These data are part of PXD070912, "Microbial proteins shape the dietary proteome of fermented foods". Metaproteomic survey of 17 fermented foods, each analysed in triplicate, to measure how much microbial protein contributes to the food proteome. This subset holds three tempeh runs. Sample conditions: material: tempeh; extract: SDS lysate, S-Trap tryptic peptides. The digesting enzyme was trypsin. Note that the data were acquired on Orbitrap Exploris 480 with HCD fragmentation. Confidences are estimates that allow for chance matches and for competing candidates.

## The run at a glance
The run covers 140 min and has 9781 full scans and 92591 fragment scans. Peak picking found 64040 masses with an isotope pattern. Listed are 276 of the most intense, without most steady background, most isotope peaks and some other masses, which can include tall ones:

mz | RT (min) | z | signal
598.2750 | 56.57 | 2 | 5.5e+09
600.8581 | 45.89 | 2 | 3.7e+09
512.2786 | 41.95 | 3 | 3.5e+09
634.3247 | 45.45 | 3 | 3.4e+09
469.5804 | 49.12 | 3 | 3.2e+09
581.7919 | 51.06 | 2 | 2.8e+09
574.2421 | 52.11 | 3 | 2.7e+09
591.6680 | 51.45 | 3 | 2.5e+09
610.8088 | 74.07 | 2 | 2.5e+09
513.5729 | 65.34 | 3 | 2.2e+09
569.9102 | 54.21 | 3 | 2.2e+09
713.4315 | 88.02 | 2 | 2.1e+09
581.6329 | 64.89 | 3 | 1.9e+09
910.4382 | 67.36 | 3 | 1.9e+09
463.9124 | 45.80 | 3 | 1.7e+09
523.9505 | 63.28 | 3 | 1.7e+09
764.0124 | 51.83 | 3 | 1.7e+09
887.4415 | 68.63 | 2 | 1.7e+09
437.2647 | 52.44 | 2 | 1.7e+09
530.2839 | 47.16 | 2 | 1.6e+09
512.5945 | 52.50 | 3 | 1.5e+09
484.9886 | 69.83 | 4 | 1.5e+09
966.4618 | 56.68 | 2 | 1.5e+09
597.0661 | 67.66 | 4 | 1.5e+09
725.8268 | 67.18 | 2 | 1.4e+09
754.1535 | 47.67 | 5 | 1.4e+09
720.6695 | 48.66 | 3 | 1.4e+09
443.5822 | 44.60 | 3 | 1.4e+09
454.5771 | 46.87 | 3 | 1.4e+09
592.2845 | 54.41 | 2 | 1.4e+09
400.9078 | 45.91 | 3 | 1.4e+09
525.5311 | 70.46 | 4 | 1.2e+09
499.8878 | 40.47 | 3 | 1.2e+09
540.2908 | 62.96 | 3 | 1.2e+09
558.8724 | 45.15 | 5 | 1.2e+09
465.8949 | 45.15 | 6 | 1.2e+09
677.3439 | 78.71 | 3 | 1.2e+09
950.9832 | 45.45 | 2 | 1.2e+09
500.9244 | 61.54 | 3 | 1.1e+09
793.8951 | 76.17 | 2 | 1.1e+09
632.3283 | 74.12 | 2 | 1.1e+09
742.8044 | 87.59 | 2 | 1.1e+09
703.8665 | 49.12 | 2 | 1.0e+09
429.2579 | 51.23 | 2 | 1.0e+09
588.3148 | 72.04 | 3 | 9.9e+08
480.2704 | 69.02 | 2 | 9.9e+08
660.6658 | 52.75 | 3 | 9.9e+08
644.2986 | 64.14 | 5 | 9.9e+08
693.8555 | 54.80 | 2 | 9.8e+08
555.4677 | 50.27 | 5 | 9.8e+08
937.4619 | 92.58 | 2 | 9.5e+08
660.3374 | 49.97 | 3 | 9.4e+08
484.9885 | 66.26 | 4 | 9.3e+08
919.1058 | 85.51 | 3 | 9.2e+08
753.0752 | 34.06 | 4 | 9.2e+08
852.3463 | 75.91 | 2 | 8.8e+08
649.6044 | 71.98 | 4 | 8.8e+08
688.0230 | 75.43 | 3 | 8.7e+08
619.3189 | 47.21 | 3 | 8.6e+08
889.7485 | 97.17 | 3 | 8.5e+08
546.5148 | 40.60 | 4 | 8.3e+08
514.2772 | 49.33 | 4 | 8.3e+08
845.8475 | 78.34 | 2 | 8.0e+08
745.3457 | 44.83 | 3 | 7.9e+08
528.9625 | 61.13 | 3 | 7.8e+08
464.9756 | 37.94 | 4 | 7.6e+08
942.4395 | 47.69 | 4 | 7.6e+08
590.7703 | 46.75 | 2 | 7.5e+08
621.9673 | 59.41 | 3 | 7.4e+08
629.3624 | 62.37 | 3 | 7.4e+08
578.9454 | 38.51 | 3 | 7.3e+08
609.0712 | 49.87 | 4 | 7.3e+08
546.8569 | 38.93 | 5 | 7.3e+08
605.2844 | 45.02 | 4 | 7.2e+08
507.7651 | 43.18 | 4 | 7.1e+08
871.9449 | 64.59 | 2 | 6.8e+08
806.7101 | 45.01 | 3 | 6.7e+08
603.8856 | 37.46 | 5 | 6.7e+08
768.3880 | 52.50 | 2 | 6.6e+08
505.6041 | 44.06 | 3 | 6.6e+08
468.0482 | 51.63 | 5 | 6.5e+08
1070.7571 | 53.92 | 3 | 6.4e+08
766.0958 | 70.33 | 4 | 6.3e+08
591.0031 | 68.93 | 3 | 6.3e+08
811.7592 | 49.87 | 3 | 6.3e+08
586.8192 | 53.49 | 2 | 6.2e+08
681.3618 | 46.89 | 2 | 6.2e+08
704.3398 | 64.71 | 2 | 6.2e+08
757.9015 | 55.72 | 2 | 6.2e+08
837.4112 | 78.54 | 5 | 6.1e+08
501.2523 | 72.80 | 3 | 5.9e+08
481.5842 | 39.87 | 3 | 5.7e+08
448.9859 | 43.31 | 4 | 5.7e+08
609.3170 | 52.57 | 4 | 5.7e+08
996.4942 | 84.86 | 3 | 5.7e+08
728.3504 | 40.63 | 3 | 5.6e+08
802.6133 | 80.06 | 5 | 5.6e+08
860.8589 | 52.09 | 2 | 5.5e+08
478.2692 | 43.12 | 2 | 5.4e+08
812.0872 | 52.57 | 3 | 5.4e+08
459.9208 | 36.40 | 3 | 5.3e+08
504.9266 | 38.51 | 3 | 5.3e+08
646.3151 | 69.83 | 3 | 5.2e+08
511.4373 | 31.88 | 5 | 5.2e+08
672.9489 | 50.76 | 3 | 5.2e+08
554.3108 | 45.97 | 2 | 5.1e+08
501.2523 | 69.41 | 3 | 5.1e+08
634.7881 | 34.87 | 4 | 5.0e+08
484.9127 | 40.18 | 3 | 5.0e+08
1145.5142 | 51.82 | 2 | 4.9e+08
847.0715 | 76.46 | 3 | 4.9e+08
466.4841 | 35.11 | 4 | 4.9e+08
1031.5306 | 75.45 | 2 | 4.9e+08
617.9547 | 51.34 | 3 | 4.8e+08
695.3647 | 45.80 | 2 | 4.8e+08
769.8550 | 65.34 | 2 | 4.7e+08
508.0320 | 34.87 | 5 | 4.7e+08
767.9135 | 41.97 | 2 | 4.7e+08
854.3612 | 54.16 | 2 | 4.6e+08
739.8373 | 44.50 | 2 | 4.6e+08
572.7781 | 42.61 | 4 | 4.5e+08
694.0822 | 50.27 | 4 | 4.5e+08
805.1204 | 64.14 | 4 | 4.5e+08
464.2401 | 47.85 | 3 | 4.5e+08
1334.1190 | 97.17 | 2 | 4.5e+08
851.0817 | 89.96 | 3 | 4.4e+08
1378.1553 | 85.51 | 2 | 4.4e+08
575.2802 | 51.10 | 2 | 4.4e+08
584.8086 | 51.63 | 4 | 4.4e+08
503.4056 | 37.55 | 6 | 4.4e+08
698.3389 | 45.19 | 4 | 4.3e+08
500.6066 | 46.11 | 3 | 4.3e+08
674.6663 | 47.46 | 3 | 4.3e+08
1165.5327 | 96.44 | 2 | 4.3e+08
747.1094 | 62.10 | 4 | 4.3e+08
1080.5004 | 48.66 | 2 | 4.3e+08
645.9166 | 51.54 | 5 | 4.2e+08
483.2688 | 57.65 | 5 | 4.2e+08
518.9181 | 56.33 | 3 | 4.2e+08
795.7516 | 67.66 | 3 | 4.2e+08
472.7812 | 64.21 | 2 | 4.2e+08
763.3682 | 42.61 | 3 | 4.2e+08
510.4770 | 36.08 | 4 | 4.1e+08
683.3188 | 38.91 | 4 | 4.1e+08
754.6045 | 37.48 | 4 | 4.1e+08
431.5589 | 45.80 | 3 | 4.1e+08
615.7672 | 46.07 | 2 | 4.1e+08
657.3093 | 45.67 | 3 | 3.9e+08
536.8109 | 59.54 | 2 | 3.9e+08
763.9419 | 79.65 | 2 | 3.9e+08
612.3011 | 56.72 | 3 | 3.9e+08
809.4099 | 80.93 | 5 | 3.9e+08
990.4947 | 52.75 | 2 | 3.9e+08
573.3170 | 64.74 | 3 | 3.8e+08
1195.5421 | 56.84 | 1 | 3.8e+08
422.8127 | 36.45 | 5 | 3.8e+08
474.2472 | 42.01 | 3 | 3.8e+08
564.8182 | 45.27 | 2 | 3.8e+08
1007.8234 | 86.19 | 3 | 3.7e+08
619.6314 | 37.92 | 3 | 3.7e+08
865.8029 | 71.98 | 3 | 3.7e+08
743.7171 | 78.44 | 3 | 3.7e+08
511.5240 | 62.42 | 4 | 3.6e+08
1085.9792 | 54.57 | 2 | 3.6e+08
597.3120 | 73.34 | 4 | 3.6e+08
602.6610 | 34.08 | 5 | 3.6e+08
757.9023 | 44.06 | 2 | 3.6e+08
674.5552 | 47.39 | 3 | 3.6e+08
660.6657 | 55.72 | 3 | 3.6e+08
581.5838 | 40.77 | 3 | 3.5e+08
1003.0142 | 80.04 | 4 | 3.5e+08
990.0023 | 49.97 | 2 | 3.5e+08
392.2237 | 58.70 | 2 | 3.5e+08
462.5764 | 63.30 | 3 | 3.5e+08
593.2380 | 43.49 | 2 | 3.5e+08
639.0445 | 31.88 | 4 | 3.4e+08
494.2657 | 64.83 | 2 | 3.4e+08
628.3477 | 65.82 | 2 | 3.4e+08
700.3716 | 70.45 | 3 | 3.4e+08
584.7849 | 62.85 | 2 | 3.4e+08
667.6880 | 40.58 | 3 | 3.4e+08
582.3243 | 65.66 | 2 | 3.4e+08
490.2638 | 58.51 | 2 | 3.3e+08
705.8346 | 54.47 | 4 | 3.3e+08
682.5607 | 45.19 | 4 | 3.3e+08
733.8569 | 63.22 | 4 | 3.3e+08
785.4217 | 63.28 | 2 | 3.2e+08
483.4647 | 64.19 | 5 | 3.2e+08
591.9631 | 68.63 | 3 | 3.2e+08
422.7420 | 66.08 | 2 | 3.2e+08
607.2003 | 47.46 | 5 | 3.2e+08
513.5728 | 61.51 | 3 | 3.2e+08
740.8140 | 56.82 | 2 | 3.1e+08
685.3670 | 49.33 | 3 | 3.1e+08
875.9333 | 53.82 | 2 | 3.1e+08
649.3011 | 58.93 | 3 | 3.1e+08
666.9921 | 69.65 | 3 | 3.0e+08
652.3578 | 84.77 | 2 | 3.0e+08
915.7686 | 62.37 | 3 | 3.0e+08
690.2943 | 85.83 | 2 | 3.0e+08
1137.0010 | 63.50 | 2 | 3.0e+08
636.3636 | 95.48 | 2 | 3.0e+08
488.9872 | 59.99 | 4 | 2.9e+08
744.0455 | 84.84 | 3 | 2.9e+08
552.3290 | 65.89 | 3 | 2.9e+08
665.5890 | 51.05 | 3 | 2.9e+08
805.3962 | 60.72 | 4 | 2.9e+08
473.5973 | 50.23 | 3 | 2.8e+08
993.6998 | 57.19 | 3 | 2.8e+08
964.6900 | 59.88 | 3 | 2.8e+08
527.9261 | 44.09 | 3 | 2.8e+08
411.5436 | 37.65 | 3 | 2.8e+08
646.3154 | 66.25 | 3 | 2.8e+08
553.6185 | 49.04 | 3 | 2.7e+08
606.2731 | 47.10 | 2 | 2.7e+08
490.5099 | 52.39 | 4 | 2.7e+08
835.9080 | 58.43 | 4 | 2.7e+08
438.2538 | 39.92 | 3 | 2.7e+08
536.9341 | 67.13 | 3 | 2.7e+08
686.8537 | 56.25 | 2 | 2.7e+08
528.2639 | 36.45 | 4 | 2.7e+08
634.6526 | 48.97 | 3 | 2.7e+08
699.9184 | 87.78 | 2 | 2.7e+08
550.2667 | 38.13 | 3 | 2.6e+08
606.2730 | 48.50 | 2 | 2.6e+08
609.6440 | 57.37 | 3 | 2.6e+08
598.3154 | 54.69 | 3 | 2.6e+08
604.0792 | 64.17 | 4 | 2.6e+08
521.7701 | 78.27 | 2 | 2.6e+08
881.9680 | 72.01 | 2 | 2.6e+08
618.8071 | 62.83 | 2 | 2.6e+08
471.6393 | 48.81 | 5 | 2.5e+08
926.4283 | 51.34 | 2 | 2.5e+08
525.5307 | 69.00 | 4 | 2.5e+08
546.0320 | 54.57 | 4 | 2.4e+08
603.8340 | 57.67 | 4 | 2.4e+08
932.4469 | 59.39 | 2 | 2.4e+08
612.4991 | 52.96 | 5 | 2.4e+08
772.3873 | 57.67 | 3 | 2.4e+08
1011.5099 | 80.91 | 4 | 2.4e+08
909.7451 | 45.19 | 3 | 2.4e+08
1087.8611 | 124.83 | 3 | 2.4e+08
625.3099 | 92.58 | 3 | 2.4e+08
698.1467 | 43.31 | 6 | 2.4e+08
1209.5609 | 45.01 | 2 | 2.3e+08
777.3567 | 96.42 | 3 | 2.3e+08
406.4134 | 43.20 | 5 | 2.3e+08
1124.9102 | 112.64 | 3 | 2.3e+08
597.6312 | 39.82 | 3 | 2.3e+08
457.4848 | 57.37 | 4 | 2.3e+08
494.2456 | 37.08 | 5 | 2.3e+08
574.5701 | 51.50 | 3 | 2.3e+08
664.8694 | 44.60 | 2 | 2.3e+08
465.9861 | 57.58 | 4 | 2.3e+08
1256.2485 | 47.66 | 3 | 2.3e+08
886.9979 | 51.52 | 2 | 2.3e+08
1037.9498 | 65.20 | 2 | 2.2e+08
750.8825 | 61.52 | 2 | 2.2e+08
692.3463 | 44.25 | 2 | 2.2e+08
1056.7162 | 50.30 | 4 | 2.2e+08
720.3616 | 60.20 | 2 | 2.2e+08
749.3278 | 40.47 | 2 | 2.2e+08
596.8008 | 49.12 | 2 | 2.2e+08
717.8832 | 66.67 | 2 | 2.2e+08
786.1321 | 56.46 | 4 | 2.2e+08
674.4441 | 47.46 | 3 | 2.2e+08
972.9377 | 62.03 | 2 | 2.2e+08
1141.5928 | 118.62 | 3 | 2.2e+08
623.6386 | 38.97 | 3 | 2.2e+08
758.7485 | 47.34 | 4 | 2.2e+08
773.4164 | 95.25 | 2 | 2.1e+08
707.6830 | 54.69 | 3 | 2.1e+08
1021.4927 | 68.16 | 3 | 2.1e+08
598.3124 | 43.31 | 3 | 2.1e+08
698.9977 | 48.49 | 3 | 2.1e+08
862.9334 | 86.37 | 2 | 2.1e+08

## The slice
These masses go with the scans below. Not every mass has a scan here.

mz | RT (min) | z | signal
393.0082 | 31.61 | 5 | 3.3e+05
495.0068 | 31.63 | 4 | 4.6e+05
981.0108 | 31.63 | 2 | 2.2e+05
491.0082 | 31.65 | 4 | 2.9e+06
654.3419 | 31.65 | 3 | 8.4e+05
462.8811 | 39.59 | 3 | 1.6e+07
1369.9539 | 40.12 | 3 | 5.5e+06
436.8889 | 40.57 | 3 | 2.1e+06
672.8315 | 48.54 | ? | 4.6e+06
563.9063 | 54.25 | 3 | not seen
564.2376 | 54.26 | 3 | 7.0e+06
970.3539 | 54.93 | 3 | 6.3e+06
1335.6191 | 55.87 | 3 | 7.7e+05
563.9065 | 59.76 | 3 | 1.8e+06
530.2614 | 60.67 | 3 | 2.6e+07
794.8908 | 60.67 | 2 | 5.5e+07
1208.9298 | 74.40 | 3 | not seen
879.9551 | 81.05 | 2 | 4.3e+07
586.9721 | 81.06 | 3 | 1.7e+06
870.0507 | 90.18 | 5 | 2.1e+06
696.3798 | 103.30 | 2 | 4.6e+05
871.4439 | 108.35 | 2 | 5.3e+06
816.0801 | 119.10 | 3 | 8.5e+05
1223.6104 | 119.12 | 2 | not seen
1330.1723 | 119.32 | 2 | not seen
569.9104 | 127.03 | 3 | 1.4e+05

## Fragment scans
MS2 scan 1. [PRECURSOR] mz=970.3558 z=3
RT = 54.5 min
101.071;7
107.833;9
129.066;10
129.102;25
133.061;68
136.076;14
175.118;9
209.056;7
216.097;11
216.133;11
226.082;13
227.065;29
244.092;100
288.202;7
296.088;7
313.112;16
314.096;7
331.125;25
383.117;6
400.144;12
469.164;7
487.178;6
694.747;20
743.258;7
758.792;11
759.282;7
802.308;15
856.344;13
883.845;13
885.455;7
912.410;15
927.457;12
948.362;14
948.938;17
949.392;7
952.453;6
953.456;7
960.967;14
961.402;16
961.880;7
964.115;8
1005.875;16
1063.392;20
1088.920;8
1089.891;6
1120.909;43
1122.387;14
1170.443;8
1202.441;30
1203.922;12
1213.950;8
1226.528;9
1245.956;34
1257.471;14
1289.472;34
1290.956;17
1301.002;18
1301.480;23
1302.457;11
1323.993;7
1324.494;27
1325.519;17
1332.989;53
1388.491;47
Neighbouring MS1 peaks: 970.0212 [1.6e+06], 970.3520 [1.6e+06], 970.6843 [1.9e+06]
Plausible peptides: unknown

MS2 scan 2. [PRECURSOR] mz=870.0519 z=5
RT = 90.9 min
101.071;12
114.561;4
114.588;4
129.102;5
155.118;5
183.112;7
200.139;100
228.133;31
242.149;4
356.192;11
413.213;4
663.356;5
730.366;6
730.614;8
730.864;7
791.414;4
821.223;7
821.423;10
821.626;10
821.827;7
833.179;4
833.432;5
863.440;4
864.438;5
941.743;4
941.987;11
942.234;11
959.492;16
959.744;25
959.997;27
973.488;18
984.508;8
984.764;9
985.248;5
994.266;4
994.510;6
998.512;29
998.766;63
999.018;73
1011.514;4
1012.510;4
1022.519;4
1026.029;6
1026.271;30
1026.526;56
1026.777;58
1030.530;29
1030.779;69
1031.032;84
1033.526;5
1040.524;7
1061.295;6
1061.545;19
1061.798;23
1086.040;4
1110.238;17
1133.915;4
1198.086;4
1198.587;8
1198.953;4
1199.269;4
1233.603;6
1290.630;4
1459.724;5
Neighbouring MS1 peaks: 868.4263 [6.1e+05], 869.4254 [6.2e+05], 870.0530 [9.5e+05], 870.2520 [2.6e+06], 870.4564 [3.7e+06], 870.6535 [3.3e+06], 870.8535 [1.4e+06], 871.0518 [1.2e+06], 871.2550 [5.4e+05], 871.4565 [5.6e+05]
Plausible peptides:
#1 NIQGVAGLGHAPISLPNQLASHFGLQHQFTTC[+57.0215]LSRYPTSK: highly likely
Ion assignments: 200.139 is a2, 228.133 is b2, 973.488 is y25+++, 1110.238 is y29+++, 101.071 is Imm-Q, 356.192 is b3, 821.423 is y7-NH3, 1198.587 is y32+++, 730.864 is y12++, 1233.603 is y21++, 1459.724 is y25++, 129.102 is y1-H2O, 413.213 is b4, 1199.269 is b34+++, 1012.510 is y17++, 1133.915 is y30+++, 1086.040 is y18++, 1198.086 is y20++, 242.149 is AGL internal

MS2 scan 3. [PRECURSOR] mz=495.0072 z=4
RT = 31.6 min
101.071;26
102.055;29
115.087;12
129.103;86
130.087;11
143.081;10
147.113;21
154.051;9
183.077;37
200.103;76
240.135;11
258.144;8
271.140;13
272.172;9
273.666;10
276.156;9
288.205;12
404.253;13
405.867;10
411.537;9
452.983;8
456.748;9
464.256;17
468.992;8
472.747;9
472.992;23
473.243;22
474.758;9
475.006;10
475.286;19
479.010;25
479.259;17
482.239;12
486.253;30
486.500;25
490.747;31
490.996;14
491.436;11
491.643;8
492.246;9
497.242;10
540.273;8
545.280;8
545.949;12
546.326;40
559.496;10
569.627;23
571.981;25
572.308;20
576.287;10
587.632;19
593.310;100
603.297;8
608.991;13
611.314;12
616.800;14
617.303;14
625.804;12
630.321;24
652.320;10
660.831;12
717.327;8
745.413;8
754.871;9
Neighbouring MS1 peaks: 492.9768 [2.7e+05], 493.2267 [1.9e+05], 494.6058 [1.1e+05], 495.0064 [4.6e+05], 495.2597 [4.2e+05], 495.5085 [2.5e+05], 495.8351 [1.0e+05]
Plausible peptides:
#1 AQAAKEKTQEM[+15.9949]AQAAKEK: almost certain
Ion assignments: 593.310 is y16+++, 129.103 is y1-H2O, 200.103 is b2, 546.326 is y5, 183.077 is b2-NH3, 490.747 is precursor-NH3++++, 102.055 is Imm-E, 101.071 is Imm-Q, 479.010 is precursor-CH4SO++++, 569.627 is y15+++, 147.113 is y1, 475.286 is y4, 479.259 is precursor-CH4SO++++ iso1, 617.303 is b11++ iso1, 490.996 is precursor-NH3++++ iso1, 616.800 is b11++, 404.253 is y3, 271.140 is b3, 115.087 is AA-CO internal, 545.949 is y14+++, 625.804 is y11++, 130.087 is y1-NH3, 273.666 is y5++, 143.081 is AA internal, 652.320 is b12++, 276.156 is y2, 411.537 is b11+++, 745.413 is y7, 258.144 is y2-H2O

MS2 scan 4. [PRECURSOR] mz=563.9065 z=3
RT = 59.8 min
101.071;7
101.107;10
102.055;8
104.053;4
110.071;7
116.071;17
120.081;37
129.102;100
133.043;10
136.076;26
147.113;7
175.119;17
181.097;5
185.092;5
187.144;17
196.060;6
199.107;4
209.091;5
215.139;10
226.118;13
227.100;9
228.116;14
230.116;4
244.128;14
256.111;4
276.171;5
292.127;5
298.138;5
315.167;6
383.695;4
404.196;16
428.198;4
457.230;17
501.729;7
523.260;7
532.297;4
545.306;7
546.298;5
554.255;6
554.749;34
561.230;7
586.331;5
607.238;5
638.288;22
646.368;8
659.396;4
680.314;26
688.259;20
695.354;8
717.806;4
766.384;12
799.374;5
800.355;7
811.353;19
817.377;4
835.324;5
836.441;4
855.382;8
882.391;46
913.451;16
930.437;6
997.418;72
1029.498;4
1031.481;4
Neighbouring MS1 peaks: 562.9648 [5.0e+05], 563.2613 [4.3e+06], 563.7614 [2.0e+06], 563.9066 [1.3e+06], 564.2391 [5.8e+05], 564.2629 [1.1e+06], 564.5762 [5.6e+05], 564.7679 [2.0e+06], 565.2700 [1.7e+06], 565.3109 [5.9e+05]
Plausible peptides:
#1 C[+57.0215]LDTT[-18.0106]DFC[+57.0215]YKPC[+57.0215]K: less likely
#2 C[+57.0215]LDT[-18.0106]TDFC[+57.0215]YKPC[+57.0215]K: less likely
#3 C[+57.0215]LD[-18.0106]TTDFC[+57.0215]YKPC[+57.0215]K: less likely
#4 C[+57.0215]LDTTD[-18.0106]FC[+57.0215]YKPC[+57.0215]K: less likely
Ion assignments (top candidate): 129.102 is y1-H2O, 120.081 is Imm-F, 136.076 is Imm-Y, 688.259 is b6, 404.196 is y3, 133.043 is a1, 101.107 is Imm-K, 695.354 is y5, 855.382 is y6, 147.113 is y1, 501.729 is y7++, 835.324 is b7, 532.297 is y4, 256.111 is b2-H2O, 428.198 is y6++

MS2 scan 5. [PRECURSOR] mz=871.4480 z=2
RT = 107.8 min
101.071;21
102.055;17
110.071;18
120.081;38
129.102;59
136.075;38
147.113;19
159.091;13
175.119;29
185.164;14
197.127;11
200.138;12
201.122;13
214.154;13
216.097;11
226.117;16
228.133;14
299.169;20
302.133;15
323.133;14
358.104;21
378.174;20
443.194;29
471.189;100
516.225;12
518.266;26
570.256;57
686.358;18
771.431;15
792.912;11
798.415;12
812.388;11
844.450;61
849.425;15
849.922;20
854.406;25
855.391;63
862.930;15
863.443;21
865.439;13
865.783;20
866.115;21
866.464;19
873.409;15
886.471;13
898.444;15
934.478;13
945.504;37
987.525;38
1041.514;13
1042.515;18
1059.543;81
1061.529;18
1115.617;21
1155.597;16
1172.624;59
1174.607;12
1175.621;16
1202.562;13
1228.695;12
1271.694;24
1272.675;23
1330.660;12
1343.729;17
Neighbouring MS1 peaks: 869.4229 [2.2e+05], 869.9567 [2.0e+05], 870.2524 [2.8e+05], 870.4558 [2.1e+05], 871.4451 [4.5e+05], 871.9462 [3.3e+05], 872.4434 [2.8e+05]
Plausible peptides:
#1 C[+39.9949]DVIVINTPLTEQTR: more likely than not
Ion assignments: 471.189 is b4, 1059.543 is y9, 844.450 is y7, 1172.624 is y10, 570.256 is b5, 945.504 is y8, 443.194 is a4, 175.119 is y1, 1271.694 is y11, 358.104 is b3, 101.071 is Imm-Q, 1042.515 is y9-NH3, 102.055 is Imm-E, 1155.597 is y10-NH3, 862.930 is precursor-NH3++, 898.444 is b8

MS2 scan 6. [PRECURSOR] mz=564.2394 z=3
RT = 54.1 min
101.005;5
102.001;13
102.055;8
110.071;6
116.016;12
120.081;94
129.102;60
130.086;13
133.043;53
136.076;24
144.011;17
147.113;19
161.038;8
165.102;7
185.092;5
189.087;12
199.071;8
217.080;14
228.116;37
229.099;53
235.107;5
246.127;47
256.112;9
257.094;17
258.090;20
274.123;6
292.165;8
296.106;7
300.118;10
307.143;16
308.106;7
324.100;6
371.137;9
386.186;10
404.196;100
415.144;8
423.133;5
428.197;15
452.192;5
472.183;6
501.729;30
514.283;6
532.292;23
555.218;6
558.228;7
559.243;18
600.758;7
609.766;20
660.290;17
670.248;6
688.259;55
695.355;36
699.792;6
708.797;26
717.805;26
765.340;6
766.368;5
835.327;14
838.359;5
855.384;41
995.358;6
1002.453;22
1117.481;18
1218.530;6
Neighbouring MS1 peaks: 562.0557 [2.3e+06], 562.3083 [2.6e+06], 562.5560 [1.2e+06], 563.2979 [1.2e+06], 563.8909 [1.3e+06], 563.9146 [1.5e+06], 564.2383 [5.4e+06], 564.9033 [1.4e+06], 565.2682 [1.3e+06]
Plausible peptides:
#1 C[+39.9949]LDTTDFC[+57.0215]YKPC[+57.0215]K: about even
Ion assignments: 404.196 is y3, 120.081 is Imm-F, 129.102 is y1-H2O, 133.043 is Imm-C(cam), 229.099 is a2, 855.384 is y6, 695.355 is y5, 501.729 is y7++, 708.797 is y11-H2O++, 717.805 is y11++, 136.076 is Imm-Y, 532.292 is y4, 1002.453 is y7, 609.766 is y9++, 258.090 is PC[+57.0215] internal, 147.113 is y1, 1117.481 is y8, 559.243 is y8++, 660.290 is y10++, 257.094 is b2, 307.143 is y2, 428.197 is y6++, 217.080 is DT internal, 130.086 is y1-NH3, 189.087 is DT-CO internal, 116.016 is a1, 386.186 is y3-H2O, 292.165 is YK internal, 199.071 is DT-H2O internal, 600.758 is y9-H2O++, 558.228 is precursor-H2O+++, 296.106 is C[+57.0215]Y-CO internal, 308.106 is FC[+57.0215] internal, 1218.530 is y9, 765.340 is y12-H2O++, 324.100 is C[+57.0215]Y internal, 514.283 is y4-H2O, 452.192 is C[+57.0215]YK internal, 838.359 is y6-NH3, 423.133 is DFC[+57.0215] internal

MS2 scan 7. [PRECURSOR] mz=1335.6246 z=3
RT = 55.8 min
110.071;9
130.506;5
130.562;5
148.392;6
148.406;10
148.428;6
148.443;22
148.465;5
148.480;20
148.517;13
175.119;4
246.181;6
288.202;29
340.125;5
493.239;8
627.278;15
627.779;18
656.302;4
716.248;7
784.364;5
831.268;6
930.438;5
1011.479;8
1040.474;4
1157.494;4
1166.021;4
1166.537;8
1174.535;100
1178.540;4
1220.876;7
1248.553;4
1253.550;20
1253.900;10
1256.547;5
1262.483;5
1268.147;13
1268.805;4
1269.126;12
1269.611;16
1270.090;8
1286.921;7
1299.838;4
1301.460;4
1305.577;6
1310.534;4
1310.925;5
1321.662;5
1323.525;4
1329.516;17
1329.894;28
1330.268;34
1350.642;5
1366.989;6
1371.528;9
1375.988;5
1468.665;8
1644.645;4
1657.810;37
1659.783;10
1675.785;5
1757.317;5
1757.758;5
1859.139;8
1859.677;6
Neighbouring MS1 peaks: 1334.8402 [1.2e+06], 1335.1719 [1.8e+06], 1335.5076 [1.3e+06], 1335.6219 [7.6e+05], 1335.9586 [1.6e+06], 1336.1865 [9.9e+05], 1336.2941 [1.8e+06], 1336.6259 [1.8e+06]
Plausible peptides:
#1 [+42.0106]-AELHYQQQHQYPHRYPNDPYEQQTSYSTQVVK: highly likely
Ion assignments: 1174.535 is b18++, 1657.810 is y14, 1269.126 is y21++, 110.071 is Imm-H, 493.239 is b4, 1011.479 is b15++, 1468.665 is b11, 1305.577 is b10, 246.181 is y2, 1757.758 is b28-H2O++, 784.364 is b6, 1350.642 is y22++, 1040.474 is b8, 1166.021 is b18-NH3++, 656.302 is b5
Likely co-fragmented peptide: SDHSSSDDESSKPC[+57.0215]C[+57.0215]DLC[+57.0215]MC[+57.0215]TASMPPQC[+57.0215]HC[+57.0215]ADIR [z=3] - 175.119 is y1, 288.202 is y2, 340.125 is b3, 716.248 is b7, 1253.550 is y10, 1262.483 is b12

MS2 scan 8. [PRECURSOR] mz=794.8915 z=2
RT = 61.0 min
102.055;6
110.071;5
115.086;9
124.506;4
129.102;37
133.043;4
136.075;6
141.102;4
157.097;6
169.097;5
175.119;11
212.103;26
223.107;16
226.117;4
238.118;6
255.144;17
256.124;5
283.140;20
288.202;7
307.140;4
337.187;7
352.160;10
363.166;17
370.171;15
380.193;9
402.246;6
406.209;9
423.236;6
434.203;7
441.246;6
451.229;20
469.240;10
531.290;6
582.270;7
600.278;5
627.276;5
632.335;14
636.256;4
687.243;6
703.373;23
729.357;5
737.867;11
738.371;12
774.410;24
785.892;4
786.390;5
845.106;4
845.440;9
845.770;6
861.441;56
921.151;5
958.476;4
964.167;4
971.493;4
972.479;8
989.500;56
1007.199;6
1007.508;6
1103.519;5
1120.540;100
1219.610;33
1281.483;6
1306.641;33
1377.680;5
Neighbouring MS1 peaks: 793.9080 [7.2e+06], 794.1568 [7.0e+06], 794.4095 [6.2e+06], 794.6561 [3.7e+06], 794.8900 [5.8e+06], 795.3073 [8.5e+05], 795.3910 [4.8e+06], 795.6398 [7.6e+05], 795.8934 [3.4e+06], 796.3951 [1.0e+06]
Plausible peptides:
#1 GGPASVMQSAATENLR: almost certain
Ion assignments: 1120.540 is y10, 989.500 is y9, 861.441 is y8, 1306.641 is y12, 1219.610 is y11, 212.103 is b3, 774.410 is y7, 703.373 is y6, 283.140 is b4, 451.229 is b6-H2O, 255.144 is a4, 370.171 is b5, 632.335 is y5, 738.371 is y14++ iso1, 737.867 is y14++, 175.119 is y1, 469.240 is b6, 352.160 is b5-H2O, 972.479 is y9-NH3, 288.202 is y2, 582.270 is b7-H2O, 402.246 is y3, 531.290 is y4, 102.055 is Imm-E, 441.246 is a6, 1377.680 is y13, 729.357 is y14-NH3++, 786.390 is precursor-H2O++ iso1, 1103.519 is y10-NH3, 169.097 is PA internal, 600.278 is b7, 226.117 is GPA internal, 141.102 is PA-CO internal, 785.892 is precursor-H2O++, 971.493 is y9-H2O

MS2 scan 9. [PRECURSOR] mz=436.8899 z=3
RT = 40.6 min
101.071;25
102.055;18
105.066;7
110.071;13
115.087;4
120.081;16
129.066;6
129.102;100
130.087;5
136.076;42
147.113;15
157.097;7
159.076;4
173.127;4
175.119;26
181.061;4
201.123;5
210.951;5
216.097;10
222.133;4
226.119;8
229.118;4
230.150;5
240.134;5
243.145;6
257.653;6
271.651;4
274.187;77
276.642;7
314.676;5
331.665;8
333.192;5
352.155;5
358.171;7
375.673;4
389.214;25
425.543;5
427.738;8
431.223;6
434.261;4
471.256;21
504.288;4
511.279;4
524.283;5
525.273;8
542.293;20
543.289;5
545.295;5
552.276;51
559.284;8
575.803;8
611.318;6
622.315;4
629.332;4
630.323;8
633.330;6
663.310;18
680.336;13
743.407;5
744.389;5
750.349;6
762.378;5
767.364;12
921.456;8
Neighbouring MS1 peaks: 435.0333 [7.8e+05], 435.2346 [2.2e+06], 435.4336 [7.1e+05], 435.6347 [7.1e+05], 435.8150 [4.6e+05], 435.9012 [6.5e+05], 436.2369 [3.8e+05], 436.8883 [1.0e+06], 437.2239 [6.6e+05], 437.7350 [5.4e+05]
Plausible peptides:
#1 NKDLASQYDVR: almost certain
Ion assignments: 274.187 is y2, 552.276 is y4, 136.076 is Imm-Y, 175.119 is y1, 389.214 is y3, 101.071 is Imm-Q, 471.256 is b4, 542.293 is b5, 663.310 is y5-NH3, 680.336 is y5, 767.364 is y6, 216.097 is SQ internal, 331.665 is y5-H2O++, 226.119 is b2-NH3, 358.171 is b3, 276.642 is y4++, 243.145 is b2, 611.318 is b6-H2O, 524.283 is b5-H2O, 201.123 is DL-CO internal, 229.118 is DL internal, 375.673 is y6-NH3++, 271.651 is b5++, 159.076 is AS internal

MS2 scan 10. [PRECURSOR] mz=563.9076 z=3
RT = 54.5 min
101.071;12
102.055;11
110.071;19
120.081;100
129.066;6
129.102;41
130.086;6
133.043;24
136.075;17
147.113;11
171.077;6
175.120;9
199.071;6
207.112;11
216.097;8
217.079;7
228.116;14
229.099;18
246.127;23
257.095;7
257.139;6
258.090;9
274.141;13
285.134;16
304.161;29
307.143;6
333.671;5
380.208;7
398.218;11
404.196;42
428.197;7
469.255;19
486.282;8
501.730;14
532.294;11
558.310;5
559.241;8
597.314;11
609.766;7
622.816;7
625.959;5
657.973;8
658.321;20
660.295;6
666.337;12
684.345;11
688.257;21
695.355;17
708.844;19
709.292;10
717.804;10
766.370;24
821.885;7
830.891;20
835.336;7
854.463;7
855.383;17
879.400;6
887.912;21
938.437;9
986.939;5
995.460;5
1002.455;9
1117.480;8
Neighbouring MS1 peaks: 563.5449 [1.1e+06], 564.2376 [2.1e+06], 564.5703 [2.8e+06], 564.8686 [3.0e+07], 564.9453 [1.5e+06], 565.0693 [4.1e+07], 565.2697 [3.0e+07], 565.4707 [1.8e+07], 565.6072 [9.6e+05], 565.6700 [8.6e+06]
Plausible peptides:
#1 C[+57.0215]LD[-18.0106]TTDFC[+57.0215]YKPC[+57.0215]K: about even
#2 C[+57.0215]LDT[-18.0106]TDFC[+57.0215]YKPC[+57.0215]K: less likely
Ion assignments (top candidate): 120.081 is Imm-F, 404.196 is y3, 129.102 is y1-H2O, 133.043 is a1, 246.127 is a2, 688.257 is b6, 136.075 is Imm-Y, 855.383 is y6, 695.355 is y5, 501.730 is y7++, 147.113 is y1, 532.294 is y4, 1002.455 is y7, 258.090 is PC[+57.0215] internal, 1117.480 is y8, 559.241 is y8++, 835.336 is b7, 609.766 is y9++, 428.197 is y6++, 307.143 is y2, 199.071 is D[-18.0106]T internal, 660.295 is y10++, 130.086 is y1-NH3, 171.077 is D[-18.0106]T-CO internal

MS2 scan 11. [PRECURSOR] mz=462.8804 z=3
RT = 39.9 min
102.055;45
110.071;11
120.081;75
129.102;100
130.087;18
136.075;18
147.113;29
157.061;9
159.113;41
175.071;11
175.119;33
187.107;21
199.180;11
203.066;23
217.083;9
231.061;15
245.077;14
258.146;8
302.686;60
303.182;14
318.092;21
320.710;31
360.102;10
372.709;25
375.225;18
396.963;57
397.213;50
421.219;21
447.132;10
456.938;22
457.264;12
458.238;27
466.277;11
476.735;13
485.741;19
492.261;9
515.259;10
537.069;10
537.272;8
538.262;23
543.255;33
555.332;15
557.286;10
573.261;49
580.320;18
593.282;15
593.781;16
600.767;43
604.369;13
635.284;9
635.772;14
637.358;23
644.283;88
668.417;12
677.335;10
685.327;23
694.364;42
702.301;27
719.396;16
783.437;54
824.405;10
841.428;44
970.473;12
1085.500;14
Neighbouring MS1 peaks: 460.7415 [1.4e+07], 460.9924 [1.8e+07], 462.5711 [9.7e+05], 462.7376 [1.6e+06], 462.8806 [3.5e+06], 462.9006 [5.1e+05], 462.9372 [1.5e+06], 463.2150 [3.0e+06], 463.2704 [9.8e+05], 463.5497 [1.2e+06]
Plausible peptides: unknown

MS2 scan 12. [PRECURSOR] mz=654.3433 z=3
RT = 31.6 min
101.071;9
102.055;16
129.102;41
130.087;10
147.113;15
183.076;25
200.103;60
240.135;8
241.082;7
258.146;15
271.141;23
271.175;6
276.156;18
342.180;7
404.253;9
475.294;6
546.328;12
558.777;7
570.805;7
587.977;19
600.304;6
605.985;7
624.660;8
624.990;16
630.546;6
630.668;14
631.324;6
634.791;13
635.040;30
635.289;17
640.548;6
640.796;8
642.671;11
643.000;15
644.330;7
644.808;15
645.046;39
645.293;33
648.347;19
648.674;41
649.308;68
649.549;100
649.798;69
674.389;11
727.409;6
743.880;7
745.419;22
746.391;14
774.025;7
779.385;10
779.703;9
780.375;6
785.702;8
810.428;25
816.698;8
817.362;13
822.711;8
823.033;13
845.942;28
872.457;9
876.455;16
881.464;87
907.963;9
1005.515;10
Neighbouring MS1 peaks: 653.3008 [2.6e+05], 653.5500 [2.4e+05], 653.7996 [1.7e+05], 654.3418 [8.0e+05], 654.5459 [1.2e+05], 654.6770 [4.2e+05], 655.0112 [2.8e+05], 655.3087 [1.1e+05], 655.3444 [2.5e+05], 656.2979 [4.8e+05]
Compared with scan 3, the neutral mass is about 15.99 Da lighter. The peaks in common include that scan's b2, b3, y1, y2, y3, y4, y5 and y7. Shifted by that mass, divided by the ion's charge: that scan's b12++ to 644.330, y16+++ to 587.977.
Plausible peptides:
#1 AQAAKEKTQEMAQAAKEK: almost certain
Ion assignments: 881.464 is y16++, 200.103 is b2, 648.674 is precursor-NH3+++, 129.102 is y1-H2O, 845.942 is y15++, 810.428 is y14++, 183.076 is b2-NH3, 271.141 is b3, 745.419 is y7, 587.977 is y16+++, 648.347 is precursor-H2O+++, 276.156 is y2, 876.455 is y8, 102.055 is Imm-E, 147.113 is y1, 258.146 is y2-H2O, 746.391 is y13++, 630.668 is y17+++, 546.328 is y5, 674.389 is y6, 130.087 is y1-NH3, 1005.515 is y9, 779.385 is b15++, 101.071 is Imm-Q, 907.963 is b17++, 404.253 is y3, 872.457 is y16-H2O++, 743.880 is b14++, 558.777 is y10-NH3++, 644.330 is b12++, 342.180 is b4, 727.409 is b7, 271.175 is AAK internal, 475.294 is y4

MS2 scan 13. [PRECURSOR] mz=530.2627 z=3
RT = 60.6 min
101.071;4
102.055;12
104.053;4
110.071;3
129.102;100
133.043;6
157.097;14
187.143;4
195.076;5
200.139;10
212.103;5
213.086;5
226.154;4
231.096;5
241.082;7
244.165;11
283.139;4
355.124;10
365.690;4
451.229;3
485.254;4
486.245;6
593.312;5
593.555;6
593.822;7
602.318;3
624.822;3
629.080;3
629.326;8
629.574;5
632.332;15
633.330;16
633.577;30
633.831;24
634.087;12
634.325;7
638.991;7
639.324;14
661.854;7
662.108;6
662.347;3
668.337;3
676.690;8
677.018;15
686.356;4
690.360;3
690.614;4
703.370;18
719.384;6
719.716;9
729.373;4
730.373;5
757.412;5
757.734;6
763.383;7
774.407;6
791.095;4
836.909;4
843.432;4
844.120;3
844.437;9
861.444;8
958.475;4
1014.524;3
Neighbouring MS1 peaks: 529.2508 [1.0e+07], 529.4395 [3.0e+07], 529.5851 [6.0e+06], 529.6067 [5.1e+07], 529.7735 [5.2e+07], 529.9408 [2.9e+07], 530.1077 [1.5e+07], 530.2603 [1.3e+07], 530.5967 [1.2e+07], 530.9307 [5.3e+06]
Same neutral mass as scan 8, in a different charge state and at about the same time. The peaks in common include scan 8's b3, b4, y5, y6, y7 and y8.
Plausible peptides:
#1 GGPASVMQSAATENLR: highly likely
Ion assignments: 703.370 is y6, 632.332 is y5, 102.055 is Imm-E, 861.444 is y8, 774.407 is y7, 486.245 is y9-H2O++, 212.103 is b3, 843.432 is y8-H2O, 101.071 is Imm-Q, 104.053 is Imm-M, 283.139 is b4, 451.229 is b6-H2O

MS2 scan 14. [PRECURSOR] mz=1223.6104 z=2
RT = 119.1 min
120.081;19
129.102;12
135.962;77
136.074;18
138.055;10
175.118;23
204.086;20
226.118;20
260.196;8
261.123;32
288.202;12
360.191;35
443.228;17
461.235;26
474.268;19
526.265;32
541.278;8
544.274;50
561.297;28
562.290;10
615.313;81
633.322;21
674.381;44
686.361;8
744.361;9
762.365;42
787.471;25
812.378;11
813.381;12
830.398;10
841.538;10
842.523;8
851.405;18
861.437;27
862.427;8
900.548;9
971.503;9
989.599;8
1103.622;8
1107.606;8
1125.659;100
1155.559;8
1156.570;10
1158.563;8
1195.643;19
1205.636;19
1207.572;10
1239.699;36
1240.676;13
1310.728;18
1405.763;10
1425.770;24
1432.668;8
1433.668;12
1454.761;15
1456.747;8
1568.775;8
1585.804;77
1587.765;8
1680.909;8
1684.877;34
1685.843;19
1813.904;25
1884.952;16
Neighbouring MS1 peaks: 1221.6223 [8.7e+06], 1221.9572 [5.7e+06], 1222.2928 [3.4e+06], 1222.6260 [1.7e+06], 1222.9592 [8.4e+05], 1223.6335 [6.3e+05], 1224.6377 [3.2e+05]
Plausible peptides:
#1 [+42.0106]-AFVTTAEVC[+57.0215]DANPQLILSGELR: highly likely
Ion assignments: 1125.659 is y10, 615.313 is b6-H2O, 1585.804 is y14, 544.274 is b5-H2O, 674.381 is y6, 762.365 is b7, 1239.699 is y11, 360.191 is b3, 1684.877 is y15, 261.123 is b2, 561.297 is y5, 861.437 is b8, 461.235 is b4, 787.471 is y7, 1813.904 is y16, 1425.770 is y13, 175.118 is y1, 633.322 is b6, 226.118 is PQ internal, 474.268 is y4, 120.081 is Imm-F, 1310.728 is y12, 443.228 is b4-H2O, 1884.952 is y17, 288.202 is y2, 562.290 is b5, 900.548 is y8, 744.361 is b7-H2O, 1158.563 is y21-NH3++, 1568.775 is y14-NH3

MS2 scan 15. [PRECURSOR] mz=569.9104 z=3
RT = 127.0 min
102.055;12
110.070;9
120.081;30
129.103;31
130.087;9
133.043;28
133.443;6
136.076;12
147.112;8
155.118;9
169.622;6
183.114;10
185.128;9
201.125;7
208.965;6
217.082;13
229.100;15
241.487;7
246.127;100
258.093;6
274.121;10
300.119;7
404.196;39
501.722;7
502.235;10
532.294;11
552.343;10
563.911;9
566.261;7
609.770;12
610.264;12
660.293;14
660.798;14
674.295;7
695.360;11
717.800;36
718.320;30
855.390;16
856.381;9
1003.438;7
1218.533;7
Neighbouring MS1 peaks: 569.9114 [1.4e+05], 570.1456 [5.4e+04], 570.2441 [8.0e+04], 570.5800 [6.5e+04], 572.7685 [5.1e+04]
Plausible peptides:
#1 C[+57.0215]LDTTDFC[+57.0215]YKPC[+57.0215]K: almost certain
Ion assignments: 246.127 is a2, 404.196 is y3, 717.800 is y11++, 129.103 is y1-H2O, 120.081 is Imm-F, 133.043 is a1, 855.390 is y6, 660.798 is y10++ iso1, 660.293 is y10++, 217.082 is DT internal, 609.770 is y9++, 136.076 is Imm-Y, 695.360 is y5, 532.294 is y4, 274.121 is b2, 563.911 is precursor-H2O+++, 130.087 is y1-NH3, 147.112 is y1, 501.722 is y7++, 1218.533 is y9, 258.093 is PC[+57.0215] internal

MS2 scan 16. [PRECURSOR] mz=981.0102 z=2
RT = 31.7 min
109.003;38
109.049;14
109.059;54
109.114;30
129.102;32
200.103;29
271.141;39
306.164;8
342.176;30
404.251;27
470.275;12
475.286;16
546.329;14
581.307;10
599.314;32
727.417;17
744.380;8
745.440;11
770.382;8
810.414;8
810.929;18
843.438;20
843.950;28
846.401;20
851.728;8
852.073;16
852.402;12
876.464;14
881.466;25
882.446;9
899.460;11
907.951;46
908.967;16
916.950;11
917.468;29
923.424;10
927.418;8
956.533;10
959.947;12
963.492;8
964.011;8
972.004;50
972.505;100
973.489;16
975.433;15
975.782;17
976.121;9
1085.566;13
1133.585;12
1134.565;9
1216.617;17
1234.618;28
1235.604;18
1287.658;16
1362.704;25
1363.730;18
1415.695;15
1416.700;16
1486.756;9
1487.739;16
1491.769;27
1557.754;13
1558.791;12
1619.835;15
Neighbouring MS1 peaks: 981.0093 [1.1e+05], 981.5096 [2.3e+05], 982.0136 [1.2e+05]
The same neutral mass as scan 12, in a different charge state and at about the same time. Shared peaks include that scan's b7, b17++, y3, y4, y5, y8, y14++ and y16++.
Plausible peptides:
#1 AQAAKEKTQEMAQAAKEK: almost certain
Ion assignments: 972.505 is precursor-NH3++, 972.004 is precursor-H2O++, 907.951 is b17++, 271.141 is b3, 129.102 is y1-H2O, 599.314 is b6, 342.176 is b4, 200.103 is b2, 1234.618 is y11, 404.251 is y3, 1491.769 is y13, 1362.704 is y12, 881.466 is y16++, 843.438 is b16++, 1216.617 is b11, 727.417 is b7, 1287.658 is b12, 1416.700 is b13 iso1, 475.286 is y4, 1415.695 is b13, 1619.835 is y14, 876.464 is y8, 546.329 is y5, 1085.566 is b10, 1557.754 is b15, 1133.585 is y10, 470.275 is b5, 899.460 is b17-NH3++, 956.533 is b9, 581.307 is b6-H2O, 1486.756 is b14, 810.414 is y14++, 770.382 is b15-H2O++

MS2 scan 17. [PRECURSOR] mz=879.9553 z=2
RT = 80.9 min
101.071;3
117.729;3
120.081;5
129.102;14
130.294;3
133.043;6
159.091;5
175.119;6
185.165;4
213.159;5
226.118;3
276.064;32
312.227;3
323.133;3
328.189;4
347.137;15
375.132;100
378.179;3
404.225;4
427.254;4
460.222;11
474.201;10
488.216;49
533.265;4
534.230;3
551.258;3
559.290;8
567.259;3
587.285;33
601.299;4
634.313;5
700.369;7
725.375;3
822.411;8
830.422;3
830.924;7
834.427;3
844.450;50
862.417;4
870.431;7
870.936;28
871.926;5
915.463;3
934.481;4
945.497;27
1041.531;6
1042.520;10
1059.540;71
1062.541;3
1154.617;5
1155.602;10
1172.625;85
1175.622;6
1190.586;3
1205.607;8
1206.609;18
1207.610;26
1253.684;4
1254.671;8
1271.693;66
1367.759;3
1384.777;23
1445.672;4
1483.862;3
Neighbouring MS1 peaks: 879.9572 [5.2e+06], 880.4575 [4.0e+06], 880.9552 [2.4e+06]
Plausible peptides:
#1 C[+57.0215]DVIVINTPLTEQTR: almost certain
Ion assignments: 375.132 is b3, 1172.625 is y10, 1059.540 is y9, 1271.693 is y11, 844.450 is y7, 488.216 is b4, 587.285 is b5, 276.064 is b2, 945.497 is y8, 1384.777 is y12, 347.137 is a3, 460.222 is a4, 1155.602 is y10-NH3, 1042.520 is y9-NH3, 559.290 is a5, 1254.671 is y11-NH3, 700.369 is b6, 133.043 is a1, 1041.531 is y9-H2O, 175.119 is y1, 1154.617 is y10-H2O, 213.159 is VI internal, 634.313 is y5, 533.265 is y4, 427.254 is DVIV internal, 1253.684 is y11-H2O, 185.165 is VI-CO internal, 404.225 is y3, 915.463 is b8, 1367.759 is y12-NH3, 312.227 is VIV internal, 101.071 is Imm-Q

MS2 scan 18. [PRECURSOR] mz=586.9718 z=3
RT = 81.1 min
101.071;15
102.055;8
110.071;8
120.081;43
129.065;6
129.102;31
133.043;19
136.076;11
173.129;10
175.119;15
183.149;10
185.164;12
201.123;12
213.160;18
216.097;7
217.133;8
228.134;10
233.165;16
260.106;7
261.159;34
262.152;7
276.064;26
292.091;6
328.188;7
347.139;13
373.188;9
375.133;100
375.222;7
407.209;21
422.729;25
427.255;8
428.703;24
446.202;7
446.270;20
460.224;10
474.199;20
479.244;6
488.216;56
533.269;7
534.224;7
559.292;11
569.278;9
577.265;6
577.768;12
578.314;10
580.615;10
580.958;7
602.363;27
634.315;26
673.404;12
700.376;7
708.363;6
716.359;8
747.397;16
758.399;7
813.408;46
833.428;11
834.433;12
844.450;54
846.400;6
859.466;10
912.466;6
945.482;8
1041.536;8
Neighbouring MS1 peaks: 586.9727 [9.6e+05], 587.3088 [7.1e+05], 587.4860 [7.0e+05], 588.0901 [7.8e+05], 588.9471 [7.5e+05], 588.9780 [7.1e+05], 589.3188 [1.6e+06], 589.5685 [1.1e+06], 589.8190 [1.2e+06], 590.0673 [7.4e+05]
Same neutral mass as scan 17, in a different charge state and at about the same time. Recurring here: that scan's b2, b3, b4, y1, y4, y5 and y7.
Plausible peptides:
#1 C[+57.0215]DVIVINTPLTEQTR: almost certain
Ion assignments: 375.133 is b3, 488.216 is b4, 844.450 is y7, 276.064 is b2, 634.315 is y5, 422.729 is y7++, 133.043 is a1, 747.397 is y6, 101.071 is Imm-Q, 175.119 is y1, 347.139 is a3, 460.224 is a4, 569.278 is b5-H2O, 102.055 is Imm-E, 427.255 is DVIV internal, 1041.536 is y9-H2O, 533.269 is y4, 328.188 is DVI internal

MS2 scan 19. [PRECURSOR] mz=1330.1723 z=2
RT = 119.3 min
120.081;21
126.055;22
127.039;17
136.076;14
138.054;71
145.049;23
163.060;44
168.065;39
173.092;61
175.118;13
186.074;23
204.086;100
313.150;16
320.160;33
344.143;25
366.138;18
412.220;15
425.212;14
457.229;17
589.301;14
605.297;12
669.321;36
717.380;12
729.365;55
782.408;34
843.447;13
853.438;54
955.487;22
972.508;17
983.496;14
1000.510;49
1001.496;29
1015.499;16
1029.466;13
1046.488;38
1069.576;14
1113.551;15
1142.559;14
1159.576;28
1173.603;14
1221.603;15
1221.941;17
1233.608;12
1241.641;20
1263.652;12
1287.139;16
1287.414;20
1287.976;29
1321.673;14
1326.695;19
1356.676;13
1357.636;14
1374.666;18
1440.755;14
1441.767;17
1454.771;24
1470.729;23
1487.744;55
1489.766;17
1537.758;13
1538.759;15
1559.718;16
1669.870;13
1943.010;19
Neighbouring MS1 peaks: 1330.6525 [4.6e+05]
Plausible peptides:
#1 NFLAGSQDNVISQIPSQVQELAFPG: highly likely
Ion assignments: 173.092 is y2, 1487.744 is b14, 1046.488 is b10, 669.321 is PSQVQE internal, 320.160 is y3, 1159.576 is b11, 1470.729 is b14-NH3, 120.081 is Imm-F, 1374.666 is b13, 313.150 is PSQ internal, 412.220 is PSQV internal, 1357.636 is b13-NH3, 1029.466 is b10-NH3

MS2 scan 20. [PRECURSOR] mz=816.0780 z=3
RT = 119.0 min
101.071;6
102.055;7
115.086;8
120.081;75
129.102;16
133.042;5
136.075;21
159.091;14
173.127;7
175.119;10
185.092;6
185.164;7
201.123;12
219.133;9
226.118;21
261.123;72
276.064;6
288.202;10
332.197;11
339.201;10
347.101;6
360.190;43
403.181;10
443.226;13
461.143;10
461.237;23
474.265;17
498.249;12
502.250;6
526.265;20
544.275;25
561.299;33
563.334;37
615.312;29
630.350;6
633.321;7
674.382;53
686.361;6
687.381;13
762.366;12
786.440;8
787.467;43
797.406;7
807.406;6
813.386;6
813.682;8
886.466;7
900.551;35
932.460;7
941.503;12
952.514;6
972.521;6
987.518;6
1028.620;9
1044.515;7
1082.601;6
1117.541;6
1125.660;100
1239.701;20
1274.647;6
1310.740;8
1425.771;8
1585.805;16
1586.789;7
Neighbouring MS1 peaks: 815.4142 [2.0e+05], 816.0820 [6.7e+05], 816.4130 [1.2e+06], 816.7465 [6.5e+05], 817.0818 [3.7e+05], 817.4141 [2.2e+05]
Same neutral mass as scan 14, at another charge and at about the same time. Shared peaks include scan 14's y6, y7, y8, y10, y11, y12, y13 and y14.
Plausible peptides:
#1 [+42.0106]-AFVTTAEVC[+57.0215]DANPQLILSGELR: almost certain
Ion assignments: 1125.660 is y10, 120.081 is Imm-F, 261.123 is b2, 674.382 is y6, 360.190 is b3, 787.467 is y7, 563.334 is y10++, 900.551 is y8, 561.299 is y5, 615.312 is b6-H2O, 544.275 is b5-H2O, 461.237 is b4, 226.118 is PQ internal, 1239.701 is y11, 474.265 is y4, 1585.805 is y14, 443.226 is b4-H2O, 762.366 is b7, 201.123 is VT internal, 332.197 is a3, 339.201 is PQL internal, 288.202 is y2, 175.119 is y1, 403.181 is TTAE internal, 461.143 is C[+57.0215]DAN internal, 1310.740 is y12, 1425.771 is y13, 173.127 is VT-CO internal, 102.055 is Imm-E, 633.321 is b6, 276.064 is C[+57.0215]D internal, 101.071 is Imm-Q, 347.101 is C[+57.0215]DA internal, 133.042 is Imm-C(cam)

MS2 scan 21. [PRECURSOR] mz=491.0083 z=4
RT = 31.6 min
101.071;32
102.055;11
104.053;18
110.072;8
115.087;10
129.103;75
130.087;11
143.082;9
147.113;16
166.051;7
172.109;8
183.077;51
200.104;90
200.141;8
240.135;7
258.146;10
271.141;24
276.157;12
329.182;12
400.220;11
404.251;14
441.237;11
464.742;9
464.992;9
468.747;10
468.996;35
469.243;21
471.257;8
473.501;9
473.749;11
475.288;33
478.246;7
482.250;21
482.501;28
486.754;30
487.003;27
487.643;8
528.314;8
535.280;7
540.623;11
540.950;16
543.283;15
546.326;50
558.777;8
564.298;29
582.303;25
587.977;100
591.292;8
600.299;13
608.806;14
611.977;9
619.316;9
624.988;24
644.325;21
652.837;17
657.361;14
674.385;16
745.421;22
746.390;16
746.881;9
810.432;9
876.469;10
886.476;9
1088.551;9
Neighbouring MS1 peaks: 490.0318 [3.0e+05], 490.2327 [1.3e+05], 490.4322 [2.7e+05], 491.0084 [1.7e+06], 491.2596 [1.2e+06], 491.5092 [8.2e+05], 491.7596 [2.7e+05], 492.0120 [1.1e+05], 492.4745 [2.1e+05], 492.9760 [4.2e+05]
Same neutral mass as scan 16, in a different charge state and at about the same time. Recurring here: scan 16's b2, b3, y3, y4, y5, y8 and y14++.
Plausible peptides:
#1 AQAAKEKTQEMAQAAKEK: almost certain
Ion assignments: 587.977 is y16+++, 200.104 is b2, 129.103 is y1-H2O, 183.077 is b2-NH3, 546.326 is y5, 475.288 is y4, 101.071 is Imm-Q, 486.754 is precursor-NH3++++, 564.298 is y15+++, 487.003 is precursor-NH3++++ iso1, 271.141 is b3, 745.421 is y7, 644.325 is b12++, 104.053 is Imm-M, 147.113 is y1, 746.390 is y13++, 674.385 is y6, 543.283 is b10++, 608.806 is b11++, 404.251 is y3, 657.361 is y6-NH3, 600.299 is b11-NH3++, 329.182 is y6-NH3++, 276.157 is y2, 130.087 is y1-NH3, 441.237 is y16++++, 102.055 is Imm-E, 540.623 is y14+++, 400.220 is AAKE internal, 115.087 is AA-CO internal, 258.146 is y2-H2O, 876.469 is y8, 810.432 is y14++, 143.082 is AA internal, 200.141 is AK internal, 528.314 is y5-H2O, 172.109 is a2, 558.777 is y10-NH3++

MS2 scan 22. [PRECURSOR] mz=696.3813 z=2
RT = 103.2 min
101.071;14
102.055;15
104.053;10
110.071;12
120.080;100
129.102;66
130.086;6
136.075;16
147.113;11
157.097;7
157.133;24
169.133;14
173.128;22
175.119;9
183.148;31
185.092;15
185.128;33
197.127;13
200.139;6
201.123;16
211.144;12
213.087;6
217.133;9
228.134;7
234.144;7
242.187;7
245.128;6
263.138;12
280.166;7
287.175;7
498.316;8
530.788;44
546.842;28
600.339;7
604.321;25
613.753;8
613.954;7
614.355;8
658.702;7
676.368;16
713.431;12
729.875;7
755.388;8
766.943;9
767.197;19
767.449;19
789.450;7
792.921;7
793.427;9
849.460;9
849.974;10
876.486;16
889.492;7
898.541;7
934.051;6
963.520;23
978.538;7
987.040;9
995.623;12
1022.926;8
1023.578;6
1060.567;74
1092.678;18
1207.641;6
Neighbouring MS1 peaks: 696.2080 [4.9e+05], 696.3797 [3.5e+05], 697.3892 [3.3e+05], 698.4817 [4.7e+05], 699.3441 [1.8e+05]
Plausible peptides:
#1 ALFPSSIGLDMLK: almost certain
Ion assignments: 120.080 is Imm-F, 1060.567 is y10, 129.102 is y1-H2O, 530.788 is y10++, 185.128 is b2, 604.321 is y11++, 157.133 is a2, 963.520 is y9, 876.486 is y8, 676.368 is y6, 147.113 is y1, 104.053 is Imm-M, 789.450 is y7, 242.187 is y2-H2O, 1207.641 is y11, 130.086 is y1-NH3

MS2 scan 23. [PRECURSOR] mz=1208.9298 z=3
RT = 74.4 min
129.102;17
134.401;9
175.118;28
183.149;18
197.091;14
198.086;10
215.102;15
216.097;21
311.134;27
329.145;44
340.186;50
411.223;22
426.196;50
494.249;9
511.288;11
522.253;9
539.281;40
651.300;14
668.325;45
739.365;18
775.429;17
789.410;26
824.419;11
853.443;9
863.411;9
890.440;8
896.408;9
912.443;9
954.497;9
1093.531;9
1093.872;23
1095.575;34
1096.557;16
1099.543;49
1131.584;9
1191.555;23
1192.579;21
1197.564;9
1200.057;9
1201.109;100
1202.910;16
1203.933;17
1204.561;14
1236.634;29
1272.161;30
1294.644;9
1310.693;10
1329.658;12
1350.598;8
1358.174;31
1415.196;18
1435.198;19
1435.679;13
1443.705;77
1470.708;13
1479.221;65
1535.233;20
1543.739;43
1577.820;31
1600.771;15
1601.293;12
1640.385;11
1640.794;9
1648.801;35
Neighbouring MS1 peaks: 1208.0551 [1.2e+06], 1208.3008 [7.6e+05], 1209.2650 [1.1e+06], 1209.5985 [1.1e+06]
Plausible peptides:
#1 [+42.0106]-ATNPIEAGNGDAAPNPNATTKPSVYLQDTEELKR: almost certain
Ion assignments: 1201.109 is y21++, 1443.705 is y27++, 1479.221 is y28++, 426.196 is b4, 340.186 is PIE internal, 1099.543 is y31+++, 668.325 is b6, 329.145 is b3, 1543.739 is y29++, 539.281 is b5, 1648.801 is y31++, 1095.575 is y19++, 1577.820 is y13, 1358.174 is y25++, 1272.161 is y23++, 1236.634 is y22++, 175.118 is y1, 311.134 is b3-H2O, 789.410 is y13++, 411.223 is PIEA internal, 1192.579 is y21-NH3++, 216.097 is TN internal, 1535.233 is y29-NH3++, 1435.198 is y27-NH3++, 1415.196 is y26++, 739.365 is b7, 775.429 is y6, 1202.910 is precursor-H2O+++, 215.102 is b2, 651.300 is b6-NH3, 197.091 is b2-H2O, 1470.708 is y28-NH3++, 1329.658 is y24++, 511.288 is a5, 198.086 is TN-H2O internal, 853.443 is y14++, 522.253 is b5-NH3, 1294.644 is y10, 1131.584 is y9, 954.497 is y16++, 890.440 is y7

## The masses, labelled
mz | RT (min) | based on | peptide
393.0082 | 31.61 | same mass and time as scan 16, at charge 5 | AQAAKEKTQEMAQAAKEK
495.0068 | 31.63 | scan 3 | AQAAKEKTQEM[+15.9949]AQAAKEK
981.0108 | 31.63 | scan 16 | AQAAKEKTQEMAQAAKEK
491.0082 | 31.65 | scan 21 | AQAAKEKTQEMAQAAKEK
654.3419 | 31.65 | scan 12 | AQAAKEKTQEMAQAAKEK
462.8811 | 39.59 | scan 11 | unlabelled
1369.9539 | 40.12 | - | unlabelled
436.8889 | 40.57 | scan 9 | NKDLASQYDVR
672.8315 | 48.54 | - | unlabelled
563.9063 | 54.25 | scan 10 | C[+57.0215]LD[-18.0106]TTDFC[+57.0215]YKPC[+57.0215]K (site uncertain)
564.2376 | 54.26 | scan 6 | C[+39.9949]LDTTDFC[+57.0215]YKPC[+57.0215]K (only a guess)
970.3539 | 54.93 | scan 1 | unlabelled
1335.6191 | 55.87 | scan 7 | [+42.0106]-AELHYQQQHQYPHRYPNDPYEQQTSYSTQVVK
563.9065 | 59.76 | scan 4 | C[+57.0215]LDTT[-18.0106]DFC[+57.0215]YKPC[+57.0215]K (only a guess)
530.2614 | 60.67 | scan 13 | GGPASVMQSAATENLR
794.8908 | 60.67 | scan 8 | GGPASVMQSAATENLR
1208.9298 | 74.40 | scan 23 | [+42.0106]-ATNPIEAGNGDAAPNPNATTKPSVYLQDTEELKR
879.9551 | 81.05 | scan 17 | C[+57.0215]DVIVINTPLTEQTR
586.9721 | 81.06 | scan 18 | C[+57.0215]DVIVINTPLTEQTR
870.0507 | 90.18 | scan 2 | NIQGVAGLGHAPISLPNQLASHFGLQHQFTTC[+57.0215]LSRYPTSK
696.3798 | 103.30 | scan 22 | ALFPSSIGLDMLK
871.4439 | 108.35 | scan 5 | C[+39.9949]DVIVINTPLTEQTR (uncertain)
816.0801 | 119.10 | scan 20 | [+42.0106]-AFVTTAEVC[+57.0215]DANPQLILSGELR
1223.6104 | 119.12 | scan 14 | [+42.0106]-AFVTTAEVC[+57.0215]DANPQLILSGELR
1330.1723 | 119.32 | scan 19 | NFLAGSQDNVISQIPSQVQELAFPG
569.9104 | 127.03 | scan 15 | C[+57.0215]LDTTDFC[+57.0215]YKPC[+57.0215]K